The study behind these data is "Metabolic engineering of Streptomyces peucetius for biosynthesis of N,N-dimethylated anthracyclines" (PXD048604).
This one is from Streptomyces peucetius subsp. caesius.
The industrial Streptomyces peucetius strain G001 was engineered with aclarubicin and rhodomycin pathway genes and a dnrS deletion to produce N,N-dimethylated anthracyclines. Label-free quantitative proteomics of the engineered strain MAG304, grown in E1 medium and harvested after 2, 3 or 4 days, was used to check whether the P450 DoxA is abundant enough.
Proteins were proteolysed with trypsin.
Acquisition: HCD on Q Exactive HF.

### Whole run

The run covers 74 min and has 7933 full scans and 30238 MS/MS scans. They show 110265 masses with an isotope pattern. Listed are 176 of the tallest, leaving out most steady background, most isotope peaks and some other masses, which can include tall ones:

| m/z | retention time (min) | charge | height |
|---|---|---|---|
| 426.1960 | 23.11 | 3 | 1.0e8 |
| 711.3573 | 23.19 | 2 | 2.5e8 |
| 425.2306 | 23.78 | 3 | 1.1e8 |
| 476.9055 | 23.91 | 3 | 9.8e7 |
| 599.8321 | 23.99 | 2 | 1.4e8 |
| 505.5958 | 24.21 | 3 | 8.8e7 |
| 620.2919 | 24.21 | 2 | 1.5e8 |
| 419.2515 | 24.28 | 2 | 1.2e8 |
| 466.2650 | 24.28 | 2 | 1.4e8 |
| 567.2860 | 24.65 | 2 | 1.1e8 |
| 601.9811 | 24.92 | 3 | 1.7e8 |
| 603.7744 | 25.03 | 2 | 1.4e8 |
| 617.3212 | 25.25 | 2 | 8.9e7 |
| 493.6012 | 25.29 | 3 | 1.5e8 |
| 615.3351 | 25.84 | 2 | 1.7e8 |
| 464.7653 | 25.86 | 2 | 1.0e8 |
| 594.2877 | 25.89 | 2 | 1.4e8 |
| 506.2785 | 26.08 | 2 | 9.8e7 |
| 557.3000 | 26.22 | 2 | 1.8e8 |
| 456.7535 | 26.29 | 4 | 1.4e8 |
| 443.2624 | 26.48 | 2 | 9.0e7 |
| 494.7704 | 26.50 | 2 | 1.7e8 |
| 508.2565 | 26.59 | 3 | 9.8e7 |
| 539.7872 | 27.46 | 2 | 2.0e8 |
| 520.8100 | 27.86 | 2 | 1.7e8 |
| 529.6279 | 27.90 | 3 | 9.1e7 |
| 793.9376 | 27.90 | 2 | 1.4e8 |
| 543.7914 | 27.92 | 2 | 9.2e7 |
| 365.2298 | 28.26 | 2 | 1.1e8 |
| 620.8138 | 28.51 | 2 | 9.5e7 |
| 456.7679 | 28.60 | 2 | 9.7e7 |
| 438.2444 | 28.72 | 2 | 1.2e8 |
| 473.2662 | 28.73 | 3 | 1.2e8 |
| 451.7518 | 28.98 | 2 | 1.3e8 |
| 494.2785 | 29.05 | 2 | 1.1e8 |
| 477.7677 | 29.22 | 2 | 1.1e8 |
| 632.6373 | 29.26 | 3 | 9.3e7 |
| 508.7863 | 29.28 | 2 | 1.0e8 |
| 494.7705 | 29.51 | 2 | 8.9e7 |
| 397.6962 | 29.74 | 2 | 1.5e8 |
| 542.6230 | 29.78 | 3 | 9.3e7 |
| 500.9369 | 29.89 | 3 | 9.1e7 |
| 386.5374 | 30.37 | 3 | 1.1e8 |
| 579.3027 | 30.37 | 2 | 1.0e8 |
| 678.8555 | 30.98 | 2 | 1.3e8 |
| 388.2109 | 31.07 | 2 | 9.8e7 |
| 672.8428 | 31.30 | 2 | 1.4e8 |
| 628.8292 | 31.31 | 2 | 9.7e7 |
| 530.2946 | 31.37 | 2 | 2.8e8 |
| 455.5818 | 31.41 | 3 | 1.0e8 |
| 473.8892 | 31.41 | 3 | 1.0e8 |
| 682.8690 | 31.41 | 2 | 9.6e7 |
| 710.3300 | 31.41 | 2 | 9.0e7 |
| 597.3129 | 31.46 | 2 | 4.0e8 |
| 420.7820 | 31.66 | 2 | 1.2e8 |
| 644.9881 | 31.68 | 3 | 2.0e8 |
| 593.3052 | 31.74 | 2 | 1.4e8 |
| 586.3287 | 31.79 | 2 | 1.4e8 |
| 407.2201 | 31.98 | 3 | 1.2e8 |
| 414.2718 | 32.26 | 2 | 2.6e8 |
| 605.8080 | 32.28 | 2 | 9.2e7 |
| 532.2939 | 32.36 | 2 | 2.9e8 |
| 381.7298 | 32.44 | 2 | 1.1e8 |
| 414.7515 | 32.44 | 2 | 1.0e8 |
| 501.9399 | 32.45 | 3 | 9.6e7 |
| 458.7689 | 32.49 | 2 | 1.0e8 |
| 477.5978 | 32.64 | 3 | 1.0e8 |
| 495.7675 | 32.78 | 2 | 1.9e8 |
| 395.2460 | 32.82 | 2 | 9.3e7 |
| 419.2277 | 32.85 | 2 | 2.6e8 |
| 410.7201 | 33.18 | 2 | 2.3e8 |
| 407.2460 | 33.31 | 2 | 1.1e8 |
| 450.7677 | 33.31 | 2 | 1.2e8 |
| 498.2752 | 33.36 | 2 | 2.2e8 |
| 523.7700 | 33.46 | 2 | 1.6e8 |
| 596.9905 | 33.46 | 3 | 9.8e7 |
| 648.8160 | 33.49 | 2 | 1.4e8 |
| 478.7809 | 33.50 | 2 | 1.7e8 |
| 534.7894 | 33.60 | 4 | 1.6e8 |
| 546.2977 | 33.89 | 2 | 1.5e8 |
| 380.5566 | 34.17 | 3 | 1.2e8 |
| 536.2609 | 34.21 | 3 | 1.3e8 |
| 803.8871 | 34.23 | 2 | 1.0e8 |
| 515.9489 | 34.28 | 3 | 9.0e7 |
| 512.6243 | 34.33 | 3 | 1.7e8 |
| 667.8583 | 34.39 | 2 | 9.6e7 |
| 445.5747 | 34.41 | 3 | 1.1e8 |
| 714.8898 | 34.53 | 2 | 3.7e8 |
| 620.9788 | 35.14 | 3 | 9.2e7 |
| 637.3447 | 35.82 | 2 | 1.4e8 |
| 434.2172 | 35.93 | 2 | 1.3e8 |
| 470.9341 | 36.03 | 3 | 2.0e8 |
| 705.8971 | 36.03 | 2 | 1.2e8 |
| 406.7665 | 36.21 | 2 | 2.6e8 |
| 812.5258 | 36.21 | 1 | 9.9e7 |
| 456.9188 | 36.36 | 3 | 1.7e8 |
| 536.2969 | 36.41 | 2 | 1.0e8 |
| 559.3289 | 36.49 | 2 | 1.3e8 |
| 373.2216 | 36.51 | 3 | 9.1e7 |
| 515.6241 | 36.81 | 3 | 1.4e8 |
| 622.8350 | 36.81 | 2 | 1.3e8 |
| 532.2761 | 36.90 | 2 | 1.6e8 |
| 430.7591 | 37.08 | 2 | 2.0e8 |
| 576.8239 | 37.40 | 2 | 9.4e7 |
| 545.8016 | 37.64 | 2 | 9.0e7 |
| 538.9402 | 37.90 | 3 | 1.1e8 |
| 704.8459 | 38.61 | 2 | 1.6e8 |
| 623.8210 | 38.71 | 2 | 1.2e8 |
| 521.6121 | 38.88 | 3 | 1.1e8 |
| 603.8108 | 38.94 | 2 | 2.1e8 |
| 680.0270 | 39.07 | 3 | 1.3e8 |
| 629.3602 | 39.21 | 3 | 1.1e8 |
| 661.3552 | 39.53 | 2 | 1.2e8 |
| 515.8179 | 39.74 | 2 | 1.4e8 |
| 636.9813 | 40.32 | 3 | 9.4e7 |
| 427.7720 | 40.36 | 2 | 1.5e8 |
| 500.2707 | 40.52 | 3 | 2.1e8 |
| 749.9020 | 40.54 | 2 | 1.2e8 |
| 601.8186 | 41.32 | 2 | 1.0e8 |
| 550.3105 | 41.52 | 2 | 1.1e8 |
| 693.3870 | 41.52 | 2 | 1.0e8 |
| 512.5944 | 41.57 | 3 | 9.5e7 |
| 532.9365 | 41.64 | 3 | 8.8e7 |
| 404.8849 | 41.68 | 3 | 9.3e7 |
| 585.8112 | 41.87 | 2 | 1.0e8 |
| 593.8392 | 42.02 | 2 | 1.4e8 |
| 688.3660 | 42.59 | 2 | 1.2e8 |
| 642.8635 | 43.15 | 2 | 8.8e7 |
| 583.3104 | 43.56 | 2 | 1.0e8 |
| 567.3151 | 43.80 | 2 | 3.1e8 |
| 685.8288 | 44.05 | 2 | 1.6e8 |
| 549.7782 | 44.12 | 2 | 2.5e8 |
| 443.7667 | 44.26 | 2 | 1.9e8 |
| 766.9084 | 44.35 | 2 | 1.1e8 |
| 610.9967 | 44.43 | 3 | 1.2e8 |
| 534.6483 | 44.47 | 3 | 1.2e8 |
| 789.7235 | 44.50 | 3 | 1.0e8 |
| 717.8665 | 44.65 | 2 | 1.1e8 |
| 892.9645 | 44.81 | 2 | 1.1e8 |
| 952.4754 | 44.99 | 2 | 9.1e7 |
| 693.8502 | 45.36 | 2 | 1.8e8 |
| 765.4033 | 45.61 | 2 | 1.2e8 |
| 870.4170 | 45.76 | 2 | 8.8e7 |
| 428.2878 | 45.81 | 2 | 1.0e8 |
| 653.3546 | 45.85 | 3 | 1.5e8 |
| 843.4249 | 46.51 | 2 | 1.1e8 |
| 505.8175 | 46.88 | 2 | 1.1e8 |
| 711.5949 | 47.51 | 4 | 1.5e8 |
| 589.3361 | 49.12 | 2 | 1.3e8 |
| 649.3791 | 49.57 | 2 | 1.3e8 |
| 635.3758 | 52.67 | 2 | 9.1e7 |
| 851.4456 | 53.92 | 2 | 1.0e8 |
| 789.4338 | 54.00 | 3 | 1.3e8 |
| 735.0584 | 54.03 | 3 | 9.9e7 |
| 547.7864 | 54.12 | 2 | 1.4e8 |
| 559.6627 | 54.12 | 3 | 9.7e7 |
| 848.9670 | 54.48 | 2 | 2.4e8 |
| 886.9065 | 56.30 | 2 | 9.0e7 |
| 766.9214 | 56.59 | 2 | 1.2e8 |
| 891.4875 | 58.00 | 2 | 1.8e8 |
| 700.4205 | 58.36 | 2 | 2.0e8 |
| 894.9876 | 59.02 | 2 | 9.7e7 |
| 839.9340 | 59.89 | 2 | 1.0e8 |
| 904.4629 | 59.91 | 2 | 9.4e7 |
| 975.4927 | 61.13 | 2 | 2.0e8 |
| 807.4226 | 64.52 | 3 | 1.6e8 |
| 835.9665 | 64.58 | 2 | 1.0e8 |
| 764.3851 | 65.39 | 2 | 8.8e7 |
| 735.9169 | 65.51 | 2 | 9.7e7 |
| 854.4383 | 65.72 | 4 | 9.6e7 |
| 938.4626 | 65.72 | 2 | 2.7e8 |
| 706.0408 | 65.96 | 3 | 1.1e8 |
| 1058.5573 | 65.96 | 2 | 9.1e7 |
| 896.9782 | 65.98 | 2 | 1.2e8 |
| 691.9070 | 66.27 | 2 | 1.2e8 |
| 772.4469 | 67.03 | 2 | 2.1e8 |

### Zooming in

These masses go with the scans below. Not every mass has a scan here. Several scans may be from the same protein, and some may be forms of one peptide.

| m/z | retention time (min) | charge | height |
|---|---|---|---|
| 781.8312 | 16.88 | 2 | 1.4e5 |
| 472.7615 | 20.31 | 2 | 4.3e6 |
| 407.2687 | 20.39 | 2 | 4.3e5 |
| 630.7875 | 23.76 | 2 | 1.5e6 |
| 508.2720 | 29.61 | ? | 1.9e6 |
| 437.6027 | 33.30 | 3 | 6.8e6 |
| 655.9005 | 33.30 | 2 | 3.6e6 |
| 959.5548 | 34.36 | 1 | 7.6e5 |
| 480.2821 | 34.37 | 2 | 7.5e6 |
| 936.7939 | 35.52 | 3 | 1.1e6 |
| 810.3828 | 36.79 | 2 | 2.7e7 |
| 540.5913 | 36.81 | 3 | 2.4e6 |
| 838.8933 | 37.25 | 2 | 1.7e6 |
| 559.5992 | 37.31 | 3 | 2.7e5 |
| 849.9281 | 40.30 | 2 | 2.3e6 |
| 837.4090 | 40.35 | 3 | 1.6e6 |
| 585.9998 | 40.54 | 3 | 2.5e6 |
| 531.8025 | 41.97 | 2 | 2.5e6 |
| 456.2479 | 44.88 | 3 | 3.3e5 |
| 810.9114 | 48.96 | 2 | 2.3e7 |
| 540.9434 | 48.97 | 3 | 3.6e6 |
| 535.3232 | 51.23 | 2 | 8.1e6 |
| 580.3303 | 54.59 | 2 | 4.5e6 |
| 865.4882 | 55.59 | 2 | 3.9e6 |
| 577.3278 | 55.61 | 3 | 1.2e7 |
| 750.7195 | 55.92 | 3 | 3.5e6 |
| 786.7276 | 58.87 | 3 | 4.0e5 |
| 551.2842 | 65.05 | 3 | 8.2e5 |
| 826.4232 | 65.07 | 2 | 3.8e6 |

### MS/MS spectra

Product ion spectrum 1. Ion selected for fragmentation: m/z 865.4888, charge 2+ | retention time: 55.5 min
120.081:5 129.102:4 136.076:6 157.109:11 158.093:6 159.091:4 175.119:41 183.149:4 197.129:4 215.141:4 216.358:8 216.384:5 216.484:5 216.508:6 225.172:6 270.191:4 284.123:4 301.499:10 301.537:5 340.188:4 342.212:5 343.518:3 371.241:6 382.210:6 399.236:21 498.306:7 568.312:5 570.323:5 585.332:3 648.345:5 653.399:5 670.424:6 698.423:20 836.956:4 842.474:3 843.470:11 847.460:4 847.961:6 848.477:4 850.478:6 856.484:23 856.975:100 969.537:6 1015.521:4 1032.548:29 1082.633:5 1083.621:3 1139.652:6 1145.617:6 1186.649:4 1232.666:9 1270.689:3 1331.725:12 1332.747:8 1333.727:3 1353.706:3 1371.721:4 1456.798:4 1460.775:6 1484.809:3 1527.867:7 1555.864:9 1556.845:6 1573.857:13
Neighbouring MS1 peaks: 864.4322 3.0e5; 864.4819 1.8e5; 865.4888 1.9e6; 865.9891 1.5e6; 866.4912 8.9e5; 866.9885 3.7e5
Match: RLEVSLPSSLGMTLAR (prob. 99%)
From: biotin carboxylase (OGH68_23045, A0ABY6IAS3)
What each peak is:
175.119,y(1)
648.345,y(6)
848.477,y(8)
1032.548,y(10)
1145.617,y(11)
1232.666,y(12)
1331.725,y(13)
1460.775,y(14)
1573.857,y(15)
270.191,b(2)
399.236,b(3)
498.306,b(4)
585.332,b(5)
698.423,b(6)
969.537,b(9)
1082.633,b(10)
1139.652,b(11)
570.323,b(11)^2
1270.689,b(12)
1371.721,b(13)
1484.809,b(14)
1555.864,b(15)
157.109,y(1)-H2O
158.093,y(1)-NH3
342.212,y(3)-NH3
1015.521,y(10)-NH3
1556.845,y(15)-NH3
382.210,b(3)-NH3
568.312,b(5)-NH3
1353.706,b(13)-H2O
371.241,a(3)
670.424,a(6)
856.484,precursor-H2O^2
856.975,precursor-NH3^2
197.129,int(TL-H2O)
215.141,int(TL)

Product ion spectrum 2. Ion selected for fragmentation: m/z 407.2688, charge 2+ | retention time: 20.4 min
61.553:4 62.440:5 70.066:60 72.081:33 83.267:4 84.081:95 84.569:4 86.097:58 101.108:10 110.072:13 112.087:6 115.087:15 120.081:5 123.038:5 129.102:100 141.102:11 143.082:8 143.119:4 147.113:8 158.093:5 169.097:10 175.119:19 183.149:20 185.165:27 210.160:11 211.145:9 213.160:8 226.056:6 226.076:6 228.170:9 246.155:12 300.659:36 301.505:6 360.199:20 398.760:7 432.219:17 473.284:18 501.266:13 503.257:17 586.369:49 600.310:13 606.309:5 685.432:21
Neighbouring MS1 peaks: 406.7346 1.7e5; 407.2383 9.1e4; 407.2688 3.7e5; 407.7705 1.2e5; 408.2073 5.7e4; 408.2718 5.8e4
Match: KVLIANR (prob. 99%)
From: biotin carboxylase (OGH68_23045, A0ABY6IAS3)
What each peak is:
175.119,y(1)
360.199,y(3)
473.284,y(4)
586.369,y(5)
685.432,y(6)
228.170,b(2)
158.093,y(1)-NH3
210.160,b(2)-H2O
211.145,b(2)-NH3
101.108,a(1)
398.760,precursor-NH3^2
72.081,immonium V
84.081,immonium K-NH3
86.097,immonium L/I
112.087,immonium R-NH3

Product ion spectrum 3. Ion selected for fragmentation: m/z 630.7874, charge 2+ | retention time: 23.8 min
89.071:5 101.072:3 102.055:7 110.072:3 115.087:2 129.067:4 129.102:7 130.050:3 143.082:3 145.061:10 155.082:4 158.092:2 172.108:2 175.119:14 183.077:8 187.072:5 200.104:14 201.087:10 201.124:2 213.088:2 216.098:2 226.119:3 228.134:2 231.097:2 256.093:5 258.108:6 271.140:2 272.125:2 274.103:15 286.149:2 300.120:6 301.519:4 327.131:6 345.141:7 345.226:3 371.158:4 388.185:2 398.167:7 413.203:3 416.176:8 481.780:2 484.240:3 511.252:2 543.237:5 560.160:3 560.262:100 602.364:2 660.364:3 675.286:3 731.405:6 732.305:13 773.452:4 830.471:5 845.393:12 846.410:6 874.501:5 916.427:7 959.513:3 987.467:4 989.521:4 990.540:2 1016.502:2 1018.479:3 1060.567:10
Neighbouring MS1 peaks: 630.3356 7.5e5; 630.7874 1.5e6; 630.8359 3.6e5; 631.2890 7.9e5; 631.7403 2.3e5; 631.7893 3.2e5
Match: SGEAALGDPGAC[+57.0215]R (prob. 99%)
What each peak is:
175.119,y(1)
560.262,y(5)
675.286,y(6)
732.305,y(7)
845.393,y(8)
916.427,y(9)
987.467,y(10)
145.061,b(2)
274.103,b(3)
345.141,b(4)
416.176,b(5)
158.092,y(1)-NH3
543.237,y(5)-NH3
256.093,b(3)-H2O
327.131,b(4)-H2O
398.167,b(5)-H2O
511.252,b(6)-H2O
388.185,a(5)
101.072,int(GA-CO)
115.087,int(AA-CO)
129.067,int(GA)
143.082,int(AA)
155.082,int(PG)
183.077,int(EA-H2O)
187.072,int(GE)
201.087,int(EA)
213.088,int(DP)
226.119,int(PGA)
258.108,int(GEA)
272.125,int(EAA)
102.055,immonium E
Apparently also in the isolation window: AQADTLEEKVR, 2+, precursor 630.33. Ions: b(2) 200.104, b(3) 271.140, y(5) 660.364, y(6) 773.452, y(7) 874.501, y(8) 989.521, y(9) 1060.567

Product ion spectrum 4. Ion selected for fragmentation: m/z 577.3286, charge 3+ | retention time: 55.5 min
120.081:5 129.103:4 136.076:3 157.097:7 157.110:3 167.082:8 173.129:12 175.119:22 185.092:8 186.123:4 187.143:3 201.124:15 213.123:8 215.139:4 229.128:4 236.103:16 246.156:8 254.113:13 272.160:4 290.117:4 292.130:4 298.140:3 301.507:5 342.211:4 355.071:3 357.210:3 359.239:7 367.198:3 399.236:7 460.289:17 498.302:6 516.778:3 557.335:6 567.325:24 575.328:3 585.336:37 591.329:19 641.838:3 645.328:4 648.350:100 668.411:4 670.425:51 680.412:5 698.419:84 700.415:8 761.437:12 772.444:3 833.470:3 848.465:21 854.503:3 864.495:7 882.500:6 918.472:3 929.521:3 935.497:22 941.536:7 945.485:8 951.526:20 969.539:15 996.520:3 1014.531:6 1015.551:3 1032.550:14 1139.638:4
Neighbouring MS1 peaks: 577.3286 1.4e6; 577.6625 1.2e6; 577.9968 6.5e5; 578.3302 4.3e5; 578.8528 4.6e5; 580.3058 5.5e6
The same neutral mass as scan 1, in a different charge state and at about the same time. Shared peaks include scan 1's b(5), b(6), b(9), b(11), y(1), y(6), y(8) and y(10).
Match: RLEVSLPSSLGMTLAR (prob. 99%)
From: biotin carboxylase (OGH68_23045, A0ABY6IAS3)
What each peak is:
175.119,y(1)
246.156,y(2)
359.239,y(3)
460.289,y(4)
591.329,y(5)
648.350,y(6)
761.437,y(7)
848.465,y(8)
935.497,y(9)
1032.550,y(10)
516.778,y(10)^2
399.236,b(3)
498.302,b(4)
585.336,b(5)
698.419,b(6)
882.500,b(8)
969.539,b(9)
1139.638,b(11)
157.110,y(1)-H2O
229.128,y(2)-NH3
342.211,y(3)-NH3
918.472,y(9)-NH3
1014.531,y(10)-H2O
567.325,b(5)-H2O
680.412,b(6)-H2O
864.495,b(8)-H2O
951.526,b(9)-H2O
670.425,a(6)
941.536,a(9)
157.097,int(PS-CO)
167.082,int(PS-H2O)
173.129,int(SL-CO)
185.092,int(PS)
187.143,int(TL-CO)
201.124,int(SL)
215.139,int(TL)
290.117,int(GMT)

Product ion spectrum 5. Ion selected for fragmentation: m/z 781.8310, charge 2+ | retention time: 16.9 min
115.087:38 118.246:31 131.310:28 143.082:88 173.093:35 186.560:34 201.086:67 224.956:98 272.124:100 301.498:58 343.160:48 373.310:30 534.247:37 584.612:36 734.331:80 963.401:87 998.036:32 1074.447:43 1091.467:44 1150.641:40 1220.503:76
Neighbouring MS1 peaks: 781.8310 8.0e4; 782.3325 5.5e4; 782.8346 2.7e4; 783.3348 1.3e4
Match: AAEAEQNDAEEETR (prob. 99%)
What each peak is:
534.247,y(4)
734.331,y(6)
963.401,y(8)
1091.467,y(9)
1220.503,y(10)
143.082,b(2)
272.124,b(3)
343.160,b(4)
115.087,a(2)
173.093,int(AE-CO)
201.086,int(AE)

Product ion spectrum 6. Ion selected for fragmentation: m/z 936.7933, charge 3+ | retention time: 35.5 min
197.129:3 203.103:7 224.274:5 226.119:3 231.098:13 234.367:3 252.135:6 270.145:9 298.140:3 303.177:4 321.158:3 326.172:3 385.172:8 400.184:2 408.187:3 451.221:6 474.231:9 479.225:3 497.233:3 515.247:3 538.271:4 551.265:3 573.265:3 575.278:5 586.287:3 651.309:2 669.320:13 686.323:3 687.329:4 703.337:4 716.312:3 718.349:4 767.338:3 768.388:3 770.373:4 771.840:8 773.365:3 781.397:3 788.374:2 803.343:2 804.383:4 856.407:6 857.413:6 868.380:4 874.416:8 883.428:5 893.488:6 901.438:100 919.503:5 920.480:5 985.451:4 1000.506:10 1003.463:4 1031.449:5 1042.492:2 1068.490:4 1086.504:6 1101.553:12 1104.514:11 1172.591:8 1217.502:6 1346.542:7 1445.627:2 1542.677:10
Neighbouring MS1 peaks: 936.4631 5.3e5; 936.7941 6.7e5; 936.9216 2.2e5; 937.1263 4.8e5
Match: no reliable match

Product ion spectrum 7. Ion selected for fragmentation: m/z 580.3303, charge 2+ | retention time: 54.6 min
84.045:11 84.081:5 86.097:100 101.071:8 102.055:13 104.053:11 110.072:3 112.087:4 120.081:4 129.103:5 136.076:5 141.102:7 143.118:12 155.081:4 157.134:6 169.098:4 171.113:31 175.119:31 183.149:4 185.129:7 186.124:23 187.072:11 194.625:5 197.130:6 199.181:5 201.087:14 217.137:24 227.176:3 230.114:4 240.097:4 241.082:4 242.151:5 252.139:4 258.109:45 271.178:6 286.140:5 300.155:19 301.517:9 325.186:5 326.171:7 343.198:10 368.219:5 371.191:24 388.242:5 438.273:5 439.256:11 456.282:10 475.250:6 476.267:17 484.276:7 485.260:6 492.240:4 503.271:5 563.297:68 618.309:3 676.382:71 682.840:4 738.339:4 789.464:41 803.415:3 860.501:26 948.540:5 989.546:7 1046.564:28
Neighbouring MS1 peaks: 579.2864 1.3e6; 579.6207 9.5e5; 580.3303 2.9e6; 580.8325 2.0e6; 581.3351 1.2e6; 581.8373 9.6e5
Match: IGEALLSGMIR (prob. 99%)
From: Pyrroline-5-carboxylate reductase (proC, A0ABY6ID31)
What each peak is:
175.119,y(1)
476.267,y(4)
563.297,y(5)
676.382,y(6)
789.464,y(7)
860.501,y(8)
989.546,y(9)
1046.564,y(10)
171.113,b(2)
300.155,b(3)
371.191,b(4)
484.276,b(5)
271.178,y(2)-NH3
143.118,a(2)
343.198,a(4)
456.282,a(5)
157.134,int(AL-CO)
185.129,int(AL)
187.072,int(GE)
199.181,int(LL-CO)
201.087,int(EA)
227.176,int(LL)
240.097,int(GEA-H2O)
258.109,int(GEA)
84.045,immonium E-H2O
86.097,immonium L/I
102.055,immonium E
104.053,immonium M
112.087,immonium R-NH3

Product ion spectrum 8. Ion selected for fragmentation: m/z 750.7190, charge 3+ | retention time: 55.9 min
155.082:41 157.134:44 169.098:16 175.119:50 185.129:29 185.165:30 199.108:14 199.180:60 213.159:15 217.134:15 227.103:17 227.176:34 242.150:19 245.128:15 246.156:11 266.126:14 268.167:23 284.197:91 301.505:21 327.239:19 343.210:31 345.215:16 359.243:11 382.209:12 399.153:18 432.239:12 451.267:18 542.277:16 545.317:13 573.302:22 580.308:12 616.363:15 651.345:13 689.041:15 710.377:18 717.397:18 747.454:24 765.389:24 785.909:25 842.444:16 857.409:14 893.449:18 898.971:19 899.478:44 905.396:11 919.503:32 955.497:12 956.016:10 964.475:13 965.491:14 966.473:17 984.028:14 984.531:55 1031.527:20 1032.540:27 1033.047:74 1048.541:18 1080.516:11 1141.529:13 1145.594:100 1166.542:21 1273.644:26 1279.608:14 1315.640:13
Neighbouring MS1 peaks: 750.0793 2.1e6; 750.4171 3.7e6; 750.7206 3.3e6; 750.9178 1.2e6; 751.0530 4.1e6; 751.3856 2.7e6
Match: LVEEAPAPFLSEAQNAELYR at M+3 (prob. 90%)
From: biotin carboxylase (OGH68_23045, A0ABY6IAS3)
What each peak is:
175.119,y(1)
451.267,y(3)
580.308,y(4)
651.345,y(5)
765.389,y(6)
893.449,y(7)
964.475,y(8)
213.159,b(2)
542.277,b(5)
710.377,b(7)
185.165,a(2)

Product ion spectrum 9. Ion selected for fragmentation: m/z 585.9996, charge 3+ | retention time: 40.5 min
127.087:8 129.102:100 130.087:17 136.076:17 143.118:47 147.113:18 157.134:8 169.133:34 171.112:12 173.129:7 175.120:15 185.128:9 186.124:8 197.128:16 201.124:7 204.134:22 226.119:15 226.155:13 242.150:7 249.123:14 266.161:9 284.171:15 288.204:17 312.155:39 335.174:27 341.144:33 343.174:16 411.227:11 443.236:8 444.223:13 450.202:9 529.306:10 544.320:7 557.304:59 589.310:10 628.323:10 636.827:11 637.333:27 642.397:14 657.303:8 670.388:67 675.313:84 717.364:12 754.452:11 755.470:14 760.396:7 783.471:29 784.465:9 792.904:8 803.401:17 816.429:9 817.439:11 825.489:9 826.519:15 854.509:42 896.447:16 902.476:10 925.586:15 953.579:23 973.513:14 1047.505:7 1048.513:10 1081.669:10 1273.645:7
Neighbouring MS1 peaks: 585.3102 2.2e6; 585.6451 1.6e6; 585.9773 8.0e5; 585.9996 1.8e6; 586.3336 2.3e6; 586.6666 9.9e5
Match: RADTLILAVKPQDMGK (prob. 99%)
From: Pyrroline-5-carboxylate reductase (proC, A0ABY6ID31)
What each peak is:
147.113,y(1)
204.134,y(2)
335.174,y(3)
450.202,y(4)
675.313,y(6)
803.401,y(7)
902.476,y(8)
973.513,y(9)
343.174,b(3)
444.223,b(4)
557.304,b(5)
670.388,b(6)
783.471,b(7)
854.509,b(8)
953.579,b(9)
1081.669,b(10)
129.102,y(1)-H2O
130.087,y(1)-NH3
186.124,y(2)-H2O
657.303,y(6)-H2O
529.306,a(5)
642.397,a(6)
826.519,a(8)
925.586,a(9)
143.118,int(AV-CO)
157.134,int(LA-CO)
171.112,int(AV)
185.128,int(LA)
226.119,int(PQ)
226.155,int(KP)
341.144,int(PQD)
Apparently also in the isolation window: RLGFDQVIAPVRPSAK, 3+, precursor 585.34. Ions: b(5) 589.310, b(6) 717.364, y(7) 754.452, y(8) 825.489

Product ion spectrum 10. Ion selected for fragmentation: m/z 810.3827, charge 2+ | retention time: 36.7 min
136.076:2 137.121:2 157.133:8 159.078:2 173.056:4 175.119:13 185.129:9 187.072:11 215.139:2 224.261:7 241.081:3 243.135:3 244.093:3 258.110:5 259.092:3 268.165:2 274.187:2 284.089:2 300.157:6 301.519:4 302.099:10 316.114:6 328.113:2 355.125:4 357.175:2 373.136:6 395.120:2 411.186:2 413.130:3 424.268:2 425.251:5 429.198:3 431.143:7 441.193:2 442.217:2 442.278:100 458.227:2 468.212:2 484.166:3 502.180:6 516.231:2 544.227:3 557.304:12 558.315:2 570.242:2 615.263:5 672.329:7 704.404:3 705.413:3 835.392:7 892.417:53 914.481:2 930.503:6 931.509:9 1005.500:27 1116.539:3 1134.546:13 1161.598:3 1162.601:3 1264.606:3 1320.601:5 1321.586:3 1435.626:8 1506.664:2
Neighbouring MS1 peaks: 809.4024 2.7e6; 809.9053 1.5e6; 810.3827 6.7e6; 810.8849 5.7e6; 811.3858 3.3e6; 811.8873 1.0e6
Match: IADGEELGYDDPAVR (prob. 99%)
From: biotin carboxylase (OGH68_23045, A0ABY6IAS3)
What each peak is:
175.119,y(1)
274.187,y(2)
442.278,y(4)
557.304,y(5)
672.329,y(6)
835.392,y(7)
892.417,y(8)
1005.500,y(9)
1134.546,y(10)
1320.601,y(12)
1435.626,y(13)
1506.664,y(14)
185.129,b(2)
300.157,b(3)
357.175,b(4)
615.263,b(6)
424.268,y(4)-H2O
425.251,y(4)-NH3
1116.539,y(10)-H2O
468.212,b(5)-H2O
157.133,a(2)
159.078,int(AD-CO)
173.056,int(DG)
187.072,int(AD)
215.139,int(EL-CO)
241.081,int(EE-H2O)
243.135,int(EL)
244.093,int(ADG)
259.092,int(EE)
268.165,int(PAV)
284.089,int(DGE-H2O)
302.099,int(DGE)
316.114,int(GEE)
328.113,int(DDP)
373.136,int(ADGE)
429.198,int(GEEL)
431.143,int(DGEE)
136.076,immonium Y

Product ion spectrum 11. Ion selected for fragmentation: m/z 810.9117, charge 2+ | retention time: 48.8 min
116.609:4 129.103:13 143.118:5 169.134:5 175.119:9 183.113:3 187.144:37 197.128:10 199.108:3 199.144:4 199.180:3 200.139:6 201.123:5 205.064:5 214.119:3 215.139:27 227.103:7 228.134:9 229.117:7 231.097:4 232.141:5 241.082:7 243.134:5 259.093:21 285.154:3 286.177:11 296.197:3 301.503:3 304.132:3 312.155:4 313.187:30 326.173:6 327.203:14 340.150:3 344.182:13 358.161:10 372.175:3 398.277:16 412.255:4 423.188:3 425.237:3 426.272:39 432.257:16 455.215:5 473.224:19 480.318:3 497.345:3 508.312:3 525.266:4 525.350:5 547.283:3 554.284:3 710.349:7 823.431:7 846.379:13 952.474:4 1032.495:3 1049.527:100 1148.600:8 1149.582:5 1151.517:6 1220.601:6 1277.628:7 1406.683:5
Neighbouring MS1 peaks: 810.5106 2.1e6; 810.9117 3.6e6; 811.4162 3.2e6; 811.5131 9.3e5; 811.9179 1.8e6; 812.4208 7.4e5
Match: TLEEVPELYDSAVR (prob. 99%)
From: biotin carboxylase (OGH68_23045, A0ABY6IAS3)
What each peak is:
175.119,y(1)
432.257,y(4)
547.283,y(5)
710.349,y(6)
823.431,y(7)
952.474,y(8)
1049.527,y(9)
525.266,y(9)^2
1148.600,y(10)
1277.628,y(11)
1406.683,y(12)
215.139,b(2)
344.182,b(3)
473.224,b(4)
1032.495,y(9)-NH3
197.128,b(2)-H2O
326.173,b(3)-H2O
455.215,b(4)-H2O
554.284,b(5)-H2O
187.144,a(2)
199.108,int(PE-CO)
201.123,int(EV-CO)
227.103,int(PE)
229.117,int(EV)
231.097,int(EE-CO)
241.082,int(EE-H2O)
243.134,int(LE)
259.093,int(EE)
340.150,int(EEV-H2O)
358.161,int(EEV)
372.175,int(LEE)

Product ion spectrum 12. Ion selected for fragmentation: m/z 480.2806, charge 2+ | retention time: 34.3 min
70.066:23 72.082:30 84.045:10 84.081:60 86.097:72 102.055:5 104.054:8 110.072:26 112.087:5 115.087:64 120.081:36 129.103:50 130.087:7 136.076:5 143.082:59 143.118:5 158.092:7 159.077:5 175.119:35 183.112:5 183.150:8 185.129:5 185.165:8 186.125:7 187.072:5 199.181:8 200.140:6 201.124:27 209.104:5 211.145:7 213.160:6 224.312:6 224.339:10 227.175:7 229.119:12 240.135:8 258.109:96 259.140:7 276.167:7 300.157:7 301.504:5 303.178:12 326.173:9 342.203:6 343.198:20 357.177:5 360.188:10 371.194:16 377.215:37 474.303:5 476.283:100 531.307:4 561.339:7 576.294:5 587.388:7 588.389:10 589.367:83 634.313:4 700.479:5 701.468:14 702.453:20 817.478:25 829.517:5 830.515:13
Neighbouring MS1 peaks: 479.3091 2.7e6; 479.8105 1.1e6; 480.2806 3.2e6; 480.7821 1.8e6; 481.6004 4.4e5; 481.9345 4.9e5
Match: AADLLVTTR (prob. 99%)
From: Pyrroline-5-carboxylate reductase (proC, A0ABY6ID31)
What each peak is:
175.119,y(1)
276.167,y(2)
377.215,y(3)
476.283,y(4)
589.367,y(5)
702.453,y(6)
817.478,y(7)
143.082,b(2)
258.109,b(3)
371.194,b(4)
158.092,y(1)-NH3
259.140,y(2)-NH3
360.188,y(3)-NH3
115.087,a(2)
343.198,a(4)
159.077,int(AD-CO)
183.112,int(VT-H2O)
185.165,int(LV-CO)
187.072,int(AD)
199.181,int(LL-CO)
201.124,int(VT)
213.160,int(LV)
227.175,int(LL)
229.119,int(DL)
300.157,int(ADL)
342.203,int(DLL)
72.082,immonium V
86.097,immonium L/I
112.087,immonium R-NH3

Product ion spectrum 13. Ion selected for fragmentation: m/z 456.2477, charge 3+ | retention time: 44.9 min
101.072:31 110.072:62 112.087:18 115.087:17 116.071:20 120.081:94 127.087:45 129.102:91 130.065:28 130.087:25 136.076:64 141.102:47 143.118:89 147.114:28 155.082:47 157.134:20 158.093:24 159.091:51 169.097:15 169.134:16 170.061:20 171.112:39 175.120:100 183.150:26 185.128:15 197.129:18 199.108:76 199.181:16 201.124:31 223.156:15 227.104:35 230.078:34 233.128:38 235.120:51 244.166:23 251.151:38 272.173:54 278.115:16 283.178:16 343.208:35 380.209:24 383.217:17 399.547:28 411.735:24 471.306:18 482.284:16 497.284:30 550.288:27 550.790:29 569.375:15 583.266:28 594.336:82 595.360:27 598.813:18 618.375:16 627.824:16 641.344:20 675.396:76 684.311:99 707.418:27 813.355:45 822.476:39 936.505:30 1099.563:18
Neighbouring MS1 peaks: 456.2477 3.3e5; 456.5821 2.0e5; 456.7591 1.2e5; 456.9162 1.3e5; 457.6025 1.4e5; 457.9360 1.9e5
Match: IGPYNFGFKAPR (prob. 99%)
What each peak is:
175.120,y(1)
272.173,y(2)
343.208,y(3)
471.306,y(4)
618.375,y(5)
675.396,y(6)
822.476,y(7)
411.735,y(7)^2
936.505,y(8)
1099.563,y(9)
550.288,y(9)^2
598.813,y(10)^2
399.547,y(10)^3
171.112,b(2)
158.093,y(1)-NH3
143.118,a(2)
112.087,immonium R-NH3
120.081,immonium F
136.076,immonium Y
550.790,y(9)^2 M+1

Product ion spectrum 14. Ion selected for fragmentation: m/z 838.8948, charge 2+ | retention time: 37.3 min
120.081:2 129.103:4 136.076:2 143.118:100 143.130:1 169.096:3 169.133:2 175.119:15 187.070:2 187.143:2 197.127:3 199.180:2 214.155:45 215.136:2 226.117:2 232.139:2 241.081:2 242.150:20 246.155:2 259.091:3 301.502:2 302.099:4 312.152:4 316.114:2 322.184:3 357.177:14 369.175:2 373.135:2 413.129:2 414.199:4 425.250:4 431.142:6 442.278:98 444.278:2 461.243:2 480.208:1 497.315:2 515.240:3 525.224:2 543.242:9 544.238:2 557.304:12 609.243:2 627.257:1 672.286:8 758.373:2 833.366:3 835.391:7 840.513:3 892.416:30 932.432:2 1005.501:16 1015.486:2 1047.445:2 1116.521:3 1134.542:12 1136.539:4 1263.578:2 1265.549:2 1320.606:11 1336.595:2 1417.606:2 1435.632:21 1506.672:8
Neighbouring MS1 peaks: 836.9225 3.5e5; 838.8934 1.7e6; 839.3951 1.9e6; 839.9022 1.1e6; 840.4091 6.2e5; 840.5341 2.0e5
Relative to scan 10, this peptide measures about 57.02 Da heavier. Recurring here: scan 10's y(5), y(7), y(8), y(9), y(10), y(12), y(13) and y(14). Shifted by that mass: that scan's b(2) to 242.150, b(3) to 357.177, b(4) to 414.199, b(6) to 672.286.
Match: [+57.0215]-IADGEELGYDDPAVR (prob. 85%)
From: biotin carboxylase (OGH68_23045, A0ABY6IAS3)
What each peak is:
175.119,y(1)
442.278,y(4)
557.304,y(5)
835.391,y(7)
892.416,y(8)
1005.501,y(9)
1134.542,y(10)
1263.578,y(11)
1320.606,y(12)
1435.632,y(13)
1506.672,y(14)
242.150,b(2)
357.177,b(3)
414.199,b(4)
543.242,b(5)
672.286,b(6)
425.250,y(4)-NH3
143.118,a(1)
214.155,a(2)
169.096,int(PA)
187.070,int(AD)
241.081,int(EE-H2O)
259.091,int(EE)
302.099,int(DGE)
316.114,int(GEE)
373.135,int(ADGE)
431.142,int(DGEE)
136.076,immonium Y

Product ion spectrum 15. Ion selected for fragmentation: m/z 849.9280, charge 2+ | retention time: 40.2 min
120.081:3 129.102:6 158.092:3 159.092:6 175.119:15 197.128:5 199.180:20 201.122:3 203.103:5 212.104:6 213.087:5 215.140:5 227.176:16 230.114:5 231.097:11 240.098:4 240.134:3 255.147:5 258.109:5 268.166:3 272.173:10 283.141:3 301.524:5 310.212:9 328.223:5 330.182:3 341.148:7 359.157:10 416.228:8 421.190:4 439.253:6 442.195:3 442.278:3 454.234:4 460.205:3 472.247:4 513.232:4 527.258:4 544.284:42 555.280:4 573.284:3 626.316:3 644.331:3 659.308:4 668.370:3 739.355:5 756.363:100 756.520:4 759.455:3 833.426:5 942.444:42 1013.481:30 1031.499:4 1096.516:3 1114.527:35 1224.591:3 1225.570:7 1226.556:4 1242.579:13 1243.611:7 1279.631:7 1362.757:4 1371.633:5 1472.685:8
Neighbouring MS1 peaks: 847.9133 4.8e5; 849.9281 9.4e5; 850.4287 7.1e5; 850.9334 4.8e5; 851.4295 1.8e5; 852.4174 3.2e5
Match: LLTEQTAWPDQGSPR (prob. 99%)
What each peak is:
175.119,y(1)
272.173,y(2)
416.228,y(4)
544.284,y(5)
659.308,y(6)
756.363,y(7)
942.444,y(8)
1013.481,y(9)
1114.527,y(10)
1242.579,y(11)
1371.633,y(12)
1472.685,y(13)
227.176,b(2)
328.223,b(3)
158.092,y(1)-NH3
255.147,y(2)-NH3
527.258,y(5)-NH3
1096.516,y(10)-H2O
1225.570,y(11)-NH3
310.212,b(3)-H2O
439.253,b(4)-H2O
668.370,b(6)-H2O
199.180,a(2)
197.128,int(LT-H2O)
203.103,int(TE-CO)
212.104,int(QT-H2O)
213.087,int(PD)
215.140,int(LT)
230.114,int(QT)
231.097,int(TE)
240.098,int(EQ-H2O)
258.109,int(EQ)
341.148,int(PDQ)
359.157,int(TEQ)
460.205,int(TEQT)
159.092,immonium W

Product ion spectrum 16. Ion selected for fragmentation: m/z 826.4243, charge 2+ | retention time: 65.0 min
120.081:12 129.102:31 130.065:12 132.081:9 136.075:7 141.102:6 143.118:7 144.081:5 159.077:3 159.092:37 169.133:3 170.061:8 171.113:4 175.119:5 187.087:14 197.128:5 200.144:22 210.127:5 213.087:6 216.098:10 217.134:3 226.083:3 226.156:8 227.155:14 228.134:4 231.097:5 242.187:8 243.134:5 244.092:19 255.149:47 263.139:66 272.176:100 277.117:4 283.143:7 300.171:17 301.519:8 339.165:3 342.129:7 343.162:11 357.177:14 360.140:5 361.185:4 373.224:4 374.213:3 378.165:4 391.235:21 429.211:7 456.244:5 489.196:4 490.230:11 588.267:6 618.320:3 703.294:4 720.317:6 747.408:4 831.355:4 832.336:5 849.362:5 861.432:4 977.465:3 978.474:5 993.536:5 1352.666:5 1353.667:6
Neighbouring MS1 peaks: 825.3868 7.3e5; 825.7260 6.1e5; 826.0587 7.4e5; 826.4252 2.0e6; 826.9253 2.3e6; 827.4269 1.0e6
Match: WIETEFVNEIKPF (prob. 99%)
From: biotin carboxylase (OGH68_23045, A0ABY6IAS3)
What each peak is:
263.139,y(2)
391.235,y(3)
747.408,y(6)
374.213,y(6)^2
993.536,y(8)
1352.666,y(11)
300.171,b(2)
429.211,b(3)
373.224,y(3)-H2O
272.176,a(2)
339.165,int(NEI-H2O)
342.129,int(ETE-H2O)
343.162,int(VNE)
357.177,int(NEI)
360.140,int(ETE)
361.185,int(FVN)
378.165,int(TEF)
456.244,int(VNEI)
490.230,int(EFVN)
120.081,immonium F
159.092,immonium W
1353.667,y(11) M+1

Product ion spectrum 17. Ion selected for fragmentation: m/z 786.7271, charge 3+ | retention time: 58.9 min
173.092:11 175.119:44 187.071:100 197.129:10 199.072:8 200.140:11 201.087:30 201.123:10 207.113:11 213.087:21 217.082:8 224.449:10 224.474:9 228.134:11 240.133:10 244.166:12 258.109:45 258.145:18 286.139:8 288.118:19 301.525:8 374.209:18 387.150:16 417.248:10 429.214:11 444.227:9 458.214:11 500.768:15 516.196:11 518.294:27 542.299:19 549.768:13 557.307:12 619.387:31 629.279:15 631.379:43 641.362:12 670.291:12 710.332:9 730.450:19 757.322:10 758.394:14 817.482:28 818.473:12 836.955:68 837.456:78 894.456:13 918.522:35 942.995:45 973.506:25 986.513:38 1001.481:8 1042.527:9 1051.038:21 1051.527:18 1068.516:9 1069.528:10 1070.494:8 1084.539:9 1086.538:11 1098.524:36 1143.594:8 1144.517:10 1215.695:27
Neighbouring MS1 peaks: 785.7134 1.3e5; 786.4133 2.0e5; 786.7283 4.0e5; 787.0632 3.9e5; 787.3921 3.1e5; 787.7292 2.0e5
Match: DAAESPDWRDPSLTSVLTLER (prob. 99%)
What each peak is:
175.119,y(1)
417.248,y(3)
518.294,y(4)
631.379,y(5)
730.450,y(6)
817.482,y(7)
918.522,y(8)
1215.695,y(11)
836.955,y(14)^2
894.456,y(15)^2
942.995,y(16)^2
986.513,y(17)^2
1051.038,y(18)^2
1086.538,y(19)^2
187.071,b(2)
258.109,b(3)
387.150,b(4)
1042.527,y(18)-NH3^2
173.092,int(AE-CO)
199.072,int(ES-H2O)
201.087,int(AE)
201.123,int(SL)
213.087,int(PD)
217.082,int(ES)
288.118,int(AES)
458.214,int(DWR)
670.291,int(PDWRD)
837.456,y(14)^2 M+1

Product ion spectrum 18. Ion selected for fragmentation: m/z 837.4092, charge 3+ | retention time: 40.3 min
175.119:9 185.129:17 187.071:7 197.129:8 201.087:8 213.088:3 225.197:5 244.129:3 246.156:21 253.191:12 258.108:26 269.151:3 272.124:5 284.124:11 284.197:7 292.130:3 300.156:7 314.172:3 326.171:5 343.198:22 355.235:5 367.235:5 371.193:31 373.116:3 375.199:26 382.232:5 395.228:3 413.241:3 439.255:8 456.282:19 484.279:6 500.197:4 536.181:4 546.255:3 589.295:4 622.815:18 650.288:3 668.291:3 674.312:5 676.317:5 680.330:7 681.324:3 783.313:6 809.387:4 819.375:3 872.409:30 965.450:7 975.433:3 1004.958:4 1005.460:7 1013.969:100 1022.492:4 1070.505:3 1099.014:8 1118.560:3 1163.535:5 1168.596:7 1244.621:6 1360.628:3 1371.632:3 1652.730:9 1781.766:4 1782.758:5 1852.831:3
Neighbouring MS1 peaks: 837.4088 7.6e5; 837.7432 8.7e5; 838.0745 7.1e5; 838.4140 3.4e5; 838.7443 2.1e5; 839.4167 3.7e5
Match: IAEGLPGEPTADDLREQEVDEAR (prob. 99%)
What each peak is:
175.119,y(1)
246.156,y(2)
375.199,y(3)
589.295,y(5)
975.433,y(8)
1244.621,y(10)
622.815,y(10)^2
680.330,y(11)^2
872.409,y(15)^2
965.450,y(17)^2
1013.969,y(18)^2
1070.505,y(19)^2
1099.014,y(20)^2
1163.535,y(21)^2
185.129,b(2)
314.172,b(3)
371.193,b(4)
484.279,b(5)
1004.958,y(18)-H2O^2
1005.460,y(18)-NH3^2
343.198,a(4)
456.282,a(5)
187.071,int(EG)
201.087,int(AE)
258.108,int(EQ)
284.124,int(PGE)
300.156,int(EGL)
500.197,int(PTADD)

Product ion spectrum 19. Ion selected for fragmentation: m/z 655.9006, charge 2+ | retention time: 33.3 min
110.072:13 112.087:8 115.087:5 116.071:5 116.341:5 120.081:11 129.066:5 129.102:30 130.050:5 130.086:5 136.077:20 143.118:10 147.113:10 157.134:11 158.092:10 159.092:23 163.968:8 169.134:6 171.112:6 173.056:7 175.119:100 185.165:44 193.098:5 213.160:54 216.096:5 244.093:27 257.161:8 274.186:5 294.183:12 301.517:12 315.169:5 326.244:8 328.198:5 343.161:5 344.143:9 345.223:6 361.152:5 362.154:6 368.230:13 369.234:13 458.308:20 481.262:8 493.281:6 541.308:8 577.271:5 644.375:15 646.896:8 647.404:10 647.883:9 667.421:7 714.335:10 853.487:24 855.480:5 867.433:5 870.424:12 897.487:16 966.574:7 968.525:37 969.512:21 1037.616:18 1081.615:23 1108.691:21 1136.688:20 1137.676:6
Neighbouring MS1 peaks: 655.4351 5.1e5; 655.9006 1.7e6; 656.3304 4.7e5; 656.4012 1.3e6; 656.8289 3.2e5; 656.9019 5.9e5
Match: VLIANRGEIAVR (prob. 99%)
From: biotin carboxylase (OGH68_23045, A0ABY6IAS3)
What each peak is:
175.119,y(1)
274.186,y(2)
345.223,y(3)
458.308,y(4)
644.375,y(6)
493.281,y(9)^2
213.160,b(2)
326.244,b(3)
667.421,b(6)
853.487,b(8)
966.574,b(9)
1037.616,b(10)
1136.688,b(11)
158.092,y(1)-NH3
257.161,y(2)-NH3
328.198,y(3)-NH3
897.487,y(8)-NH3
968.525,y(9)-NH3
1081.615,y(10)-NH3
541.308,y(10)-NH3^2
185.165,a(2)
1108.691,a(11)
646.896,precursor-H2O^2
143.118,int(AV-CO)
171.112,int(AV)
112.087,immonium R-NH3
Apparently also in the isolation window: DGAVVGVHMVGDR, 2+, precursor 656.33. Ions: b(2) 173.056, b(3) 244.093, b(4) 343.161, y(6) 714.335, y(8) 870.424

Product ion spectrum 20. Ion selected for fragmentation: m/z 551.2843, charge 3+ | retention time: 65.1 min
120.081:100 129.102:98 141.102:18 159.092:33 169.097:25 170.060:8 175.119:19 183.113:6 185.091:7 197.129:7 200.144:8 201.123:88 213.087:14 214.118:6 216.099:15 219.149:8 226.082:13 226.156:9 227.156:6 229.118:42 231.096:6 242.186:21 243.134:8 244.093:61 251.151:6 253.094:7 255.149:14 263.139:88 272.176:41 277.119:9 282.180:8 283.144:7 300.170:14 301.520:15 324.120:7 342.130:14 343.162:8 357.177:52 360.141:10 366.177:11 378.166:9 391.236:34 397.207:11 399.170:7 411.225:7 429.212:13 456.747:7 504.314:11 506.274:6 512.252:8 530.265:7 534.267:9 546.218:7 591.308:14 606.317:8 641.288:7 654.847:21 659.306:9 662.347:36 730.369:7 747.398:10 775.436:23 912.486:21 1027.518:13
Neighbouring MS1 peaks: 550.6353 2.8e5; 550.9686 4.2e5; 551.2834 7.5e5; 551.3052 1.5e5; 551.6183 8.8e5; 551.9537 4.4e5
The same neutral mass as scan 16, in a different charge state and at about the same time. The peaks in common include that scan's b(2), b(3), y(2), y(3) and y(6).
Match: WIETEFVNEIKPF (prob. 99%)
From: biotin carboxylase (OGH68_23045, A0ABY6IAS3)
What each peak is:
263.139,y(2)
391.236,y(3)
504.314,y(4)
747.398,y(6)
300.170,b(2)
429.212,b(3)
530.265,b(4)
659.306,b(5)
730.369,y(6)-NH3
512.252,b(4)-H2O
641.288,b(5)-H2O
272.176,a(2)
342.130,int(ETE-H2O)
343.162,int(VNE)
357.177,int(NEI)
360.141,int(ETE)
378.166,int(TEF)
120.081,immonium F
159.092,immonium W

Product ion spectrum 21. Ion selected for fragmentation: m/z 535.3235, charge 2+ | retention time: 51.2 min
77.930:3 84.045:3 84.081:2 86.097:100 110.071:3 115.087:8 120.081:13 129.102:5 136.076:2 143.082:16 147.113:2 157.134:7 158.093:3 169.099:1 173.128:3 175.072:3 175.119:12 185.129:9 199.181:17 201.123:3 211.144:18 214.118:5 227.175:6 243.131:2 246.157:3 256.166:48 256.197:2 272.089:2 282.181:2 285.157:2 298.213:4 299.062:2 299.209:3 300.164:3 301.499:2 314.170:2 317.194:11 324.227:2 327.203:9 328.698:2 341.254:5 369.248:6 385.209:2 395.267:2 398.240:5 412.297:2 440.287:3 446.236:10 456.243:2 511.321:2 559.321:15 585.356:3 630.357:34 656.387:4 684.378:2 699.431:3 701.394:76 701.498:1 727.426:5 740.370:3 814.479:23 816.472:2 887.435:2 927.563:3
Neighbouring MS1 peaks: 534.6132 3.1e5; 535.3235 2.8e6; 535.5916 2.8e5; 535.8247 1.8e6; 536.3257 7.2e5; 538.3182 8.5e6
Match: AALIAALEAAR (prob. 99%)
From: Pyrroline-5-carboxylate reductase (proC, A0ABY6ID31)
What each peak is:
175.119,y(1)
246.157,y(2)
317.194,y(3)
446.236,y(4)
559.321,y(5)
630.357,y(6)
701.394,y(7)
814.479,y(8)
927.563,y(9)
143.082,b(2)
256.166,b(3)
369.248,b(4)
440.287,b(5)
511.321,b(6)
158.093,y(1)-NH3
300.164,y(3)-NH3
115.087,a(2)
341.254,a(4)
157.134,int(AL-CO)
185.129,int(AL)
199.181,int(LI-CO)
227.175,int(LI)
298.213,int(ALI)
314.170,int(ALE)
385.209,int(AALE)
84.045,immonium E-H2O
86.097,immonium L/I

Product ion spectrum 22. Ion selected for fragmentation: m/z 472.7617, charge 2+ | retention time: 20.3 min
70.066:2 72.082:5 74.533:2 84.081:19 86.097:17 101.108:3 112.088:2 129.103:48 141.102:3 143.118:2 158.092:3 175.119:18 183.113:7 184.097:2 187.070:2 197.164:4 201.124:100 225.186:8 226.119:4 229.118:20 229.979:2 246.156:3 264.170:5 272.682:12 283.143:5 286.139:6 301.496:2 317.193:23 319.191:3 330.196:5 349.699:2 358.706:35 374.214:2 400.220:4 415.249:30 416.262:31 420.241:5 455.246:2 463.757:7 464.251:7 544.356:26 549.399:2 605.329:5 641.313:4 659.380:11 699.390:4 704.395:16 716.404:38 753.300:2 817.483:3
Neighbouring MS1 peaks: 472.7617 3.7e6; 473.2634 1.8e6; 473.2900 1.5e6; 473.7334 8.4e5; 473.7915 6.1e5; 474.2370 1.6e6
Match: DLGDKVAAR (prob. 99%)
From: biotin carboxylase (OGH68_23045, A0ABY6IAS3)
What each peak is:
175.119,y(1)
246.156,y(2)
317.193,y(3)
416.262,y(4)
544.356,y(5)
272.682,y(5)^2
659.380,y(6)
330.196,y(6)^2
716.404,y(7)
358.706,y(7)^2
415.249,y(8)^2
229.118,b(2)
286.139,b(3)
158.092,y(1)-NH3
264.170,y(5)-NH3^2
349.699,y(7)-H2O^2
201.124,a(2)
463.757,precursor-H2O^2
464.251,precursor-NH3^2
400.220,int(GDKV)
72.082,immonium V
84.081,immonium K-NH3
86.097,immonium L/I
101.108,immonium K
112.088,immonium R-NH3

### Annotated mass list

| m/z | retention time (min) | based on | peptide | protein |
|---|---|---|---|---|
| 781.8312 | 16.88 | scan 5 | AAEAEQNDAEEETR | - |
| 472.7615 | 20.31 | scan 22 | DLGDKVAAR | biotin carboxylase (A0ABY6IAS3) |
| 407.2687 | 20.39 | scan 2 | KVLIANR | biotin carboxylase (A0ABY6IAS3) |
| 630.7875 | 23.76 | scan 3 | SGEAALGDPGAC[+57.0215]R | - |
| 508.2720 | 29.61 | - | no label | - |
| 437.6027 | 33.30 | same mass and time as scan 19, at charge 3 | VLIANRGEIAVR | biotin carboxylase (A0ABY6IAS3) |
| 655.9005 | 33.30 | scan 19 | VLIANRGEIAVR | biotin carboxylase (A0ABY6IAS3) |
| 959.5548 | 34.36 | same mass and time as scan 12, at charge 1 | AADLLVTTR | proC |
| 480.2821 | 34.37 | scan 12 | AADLLVTTR | proC |
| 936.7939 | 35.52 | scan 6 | no label | - |
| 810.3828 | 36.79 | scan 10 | IADGEELGYDDPAVR | biotin carboxylase (A0ABY6IAS3) |
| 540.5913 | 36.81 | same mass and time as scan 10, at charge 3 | IADGEELGYDDPAVR | biotin carboxylase (A0ABY6IAS3) |
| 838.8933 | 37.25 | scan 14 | [+57.0215]-IADGEELGYDDPAVR | biotin carboxylase (A0ABY6IAS3) |
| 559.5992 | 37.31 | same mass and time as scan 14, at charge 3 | [+57.0215]-IADGEELGYDDPAVR | biotin carboxylase (A0ABY6IAS3) |
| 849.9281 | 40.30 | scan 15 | LLTEQTAWPDQGSPR | - |
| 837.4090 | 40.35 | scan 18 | IAEGLPGEPTADDLREQEVDEAR | - |
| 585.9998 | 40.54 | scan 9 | RADTLILAVKPQDMGK | proC |
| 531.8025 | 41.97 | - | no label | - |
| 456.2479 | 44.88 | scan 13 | IGPYNFGFKAPR | - |
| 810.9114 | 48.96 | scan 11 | TLEEVPELYDSAVR | biotin carboxylase (A0ABY6IAS3) |
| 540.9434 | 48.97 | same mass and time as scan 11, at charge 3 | TLEEVPELYDSAVR | biotin carboxylase (A0ABY6IAS3) |
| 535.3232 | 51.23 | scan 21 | AALIAALEAAR | proC |
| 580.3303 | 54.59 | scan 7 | IGEALLSGMIR | proC |
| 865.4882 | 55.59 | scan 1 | RLEVSLPSSLGMTLAR | biotin carboxylase (A0ABY6IAS3) |
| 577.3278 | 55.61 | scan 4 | RLEVSLPSSLGMTLAR | biotin carboxylase (A0ABY6IAS3) |
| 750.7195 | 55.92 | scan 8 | LVEEAPAPFLSEAQNAELYR at M+3 | biotin carboxylase (A0ABY6IAS3) |
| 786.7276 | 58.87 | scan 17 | DAAESPDWRDPSLTSVLTLER | - |
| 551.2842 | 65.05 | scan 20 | WIETEFVNEIKPF | biotin carboxylase (A0ABY6IAS3) |
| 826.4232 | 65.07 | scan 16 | WIETEFVNEIKPF | biotin carboxylase (A0ABY6IAS3) |

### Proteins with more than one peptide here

- Scans 1, 2, 4, 8, 10, 11, 14, 16, 19, 20 and 22: 8 peptides of biotin carboxylase (OGH68_23045, A0ABY6IAS3). These scans cover residues 3-15, 111-119, 172-185, 237-256, 314-328, 439-451 and 475-490 of its 583 residues.
- Scans 7, 9, 12 and 21: 4 peptides of Pyrroline-5-carboxylate reductase (proC, A0ABY6ID31). These scans cover residues 13-23, 28-36, 61-76 and 248-258 of its 269 residues.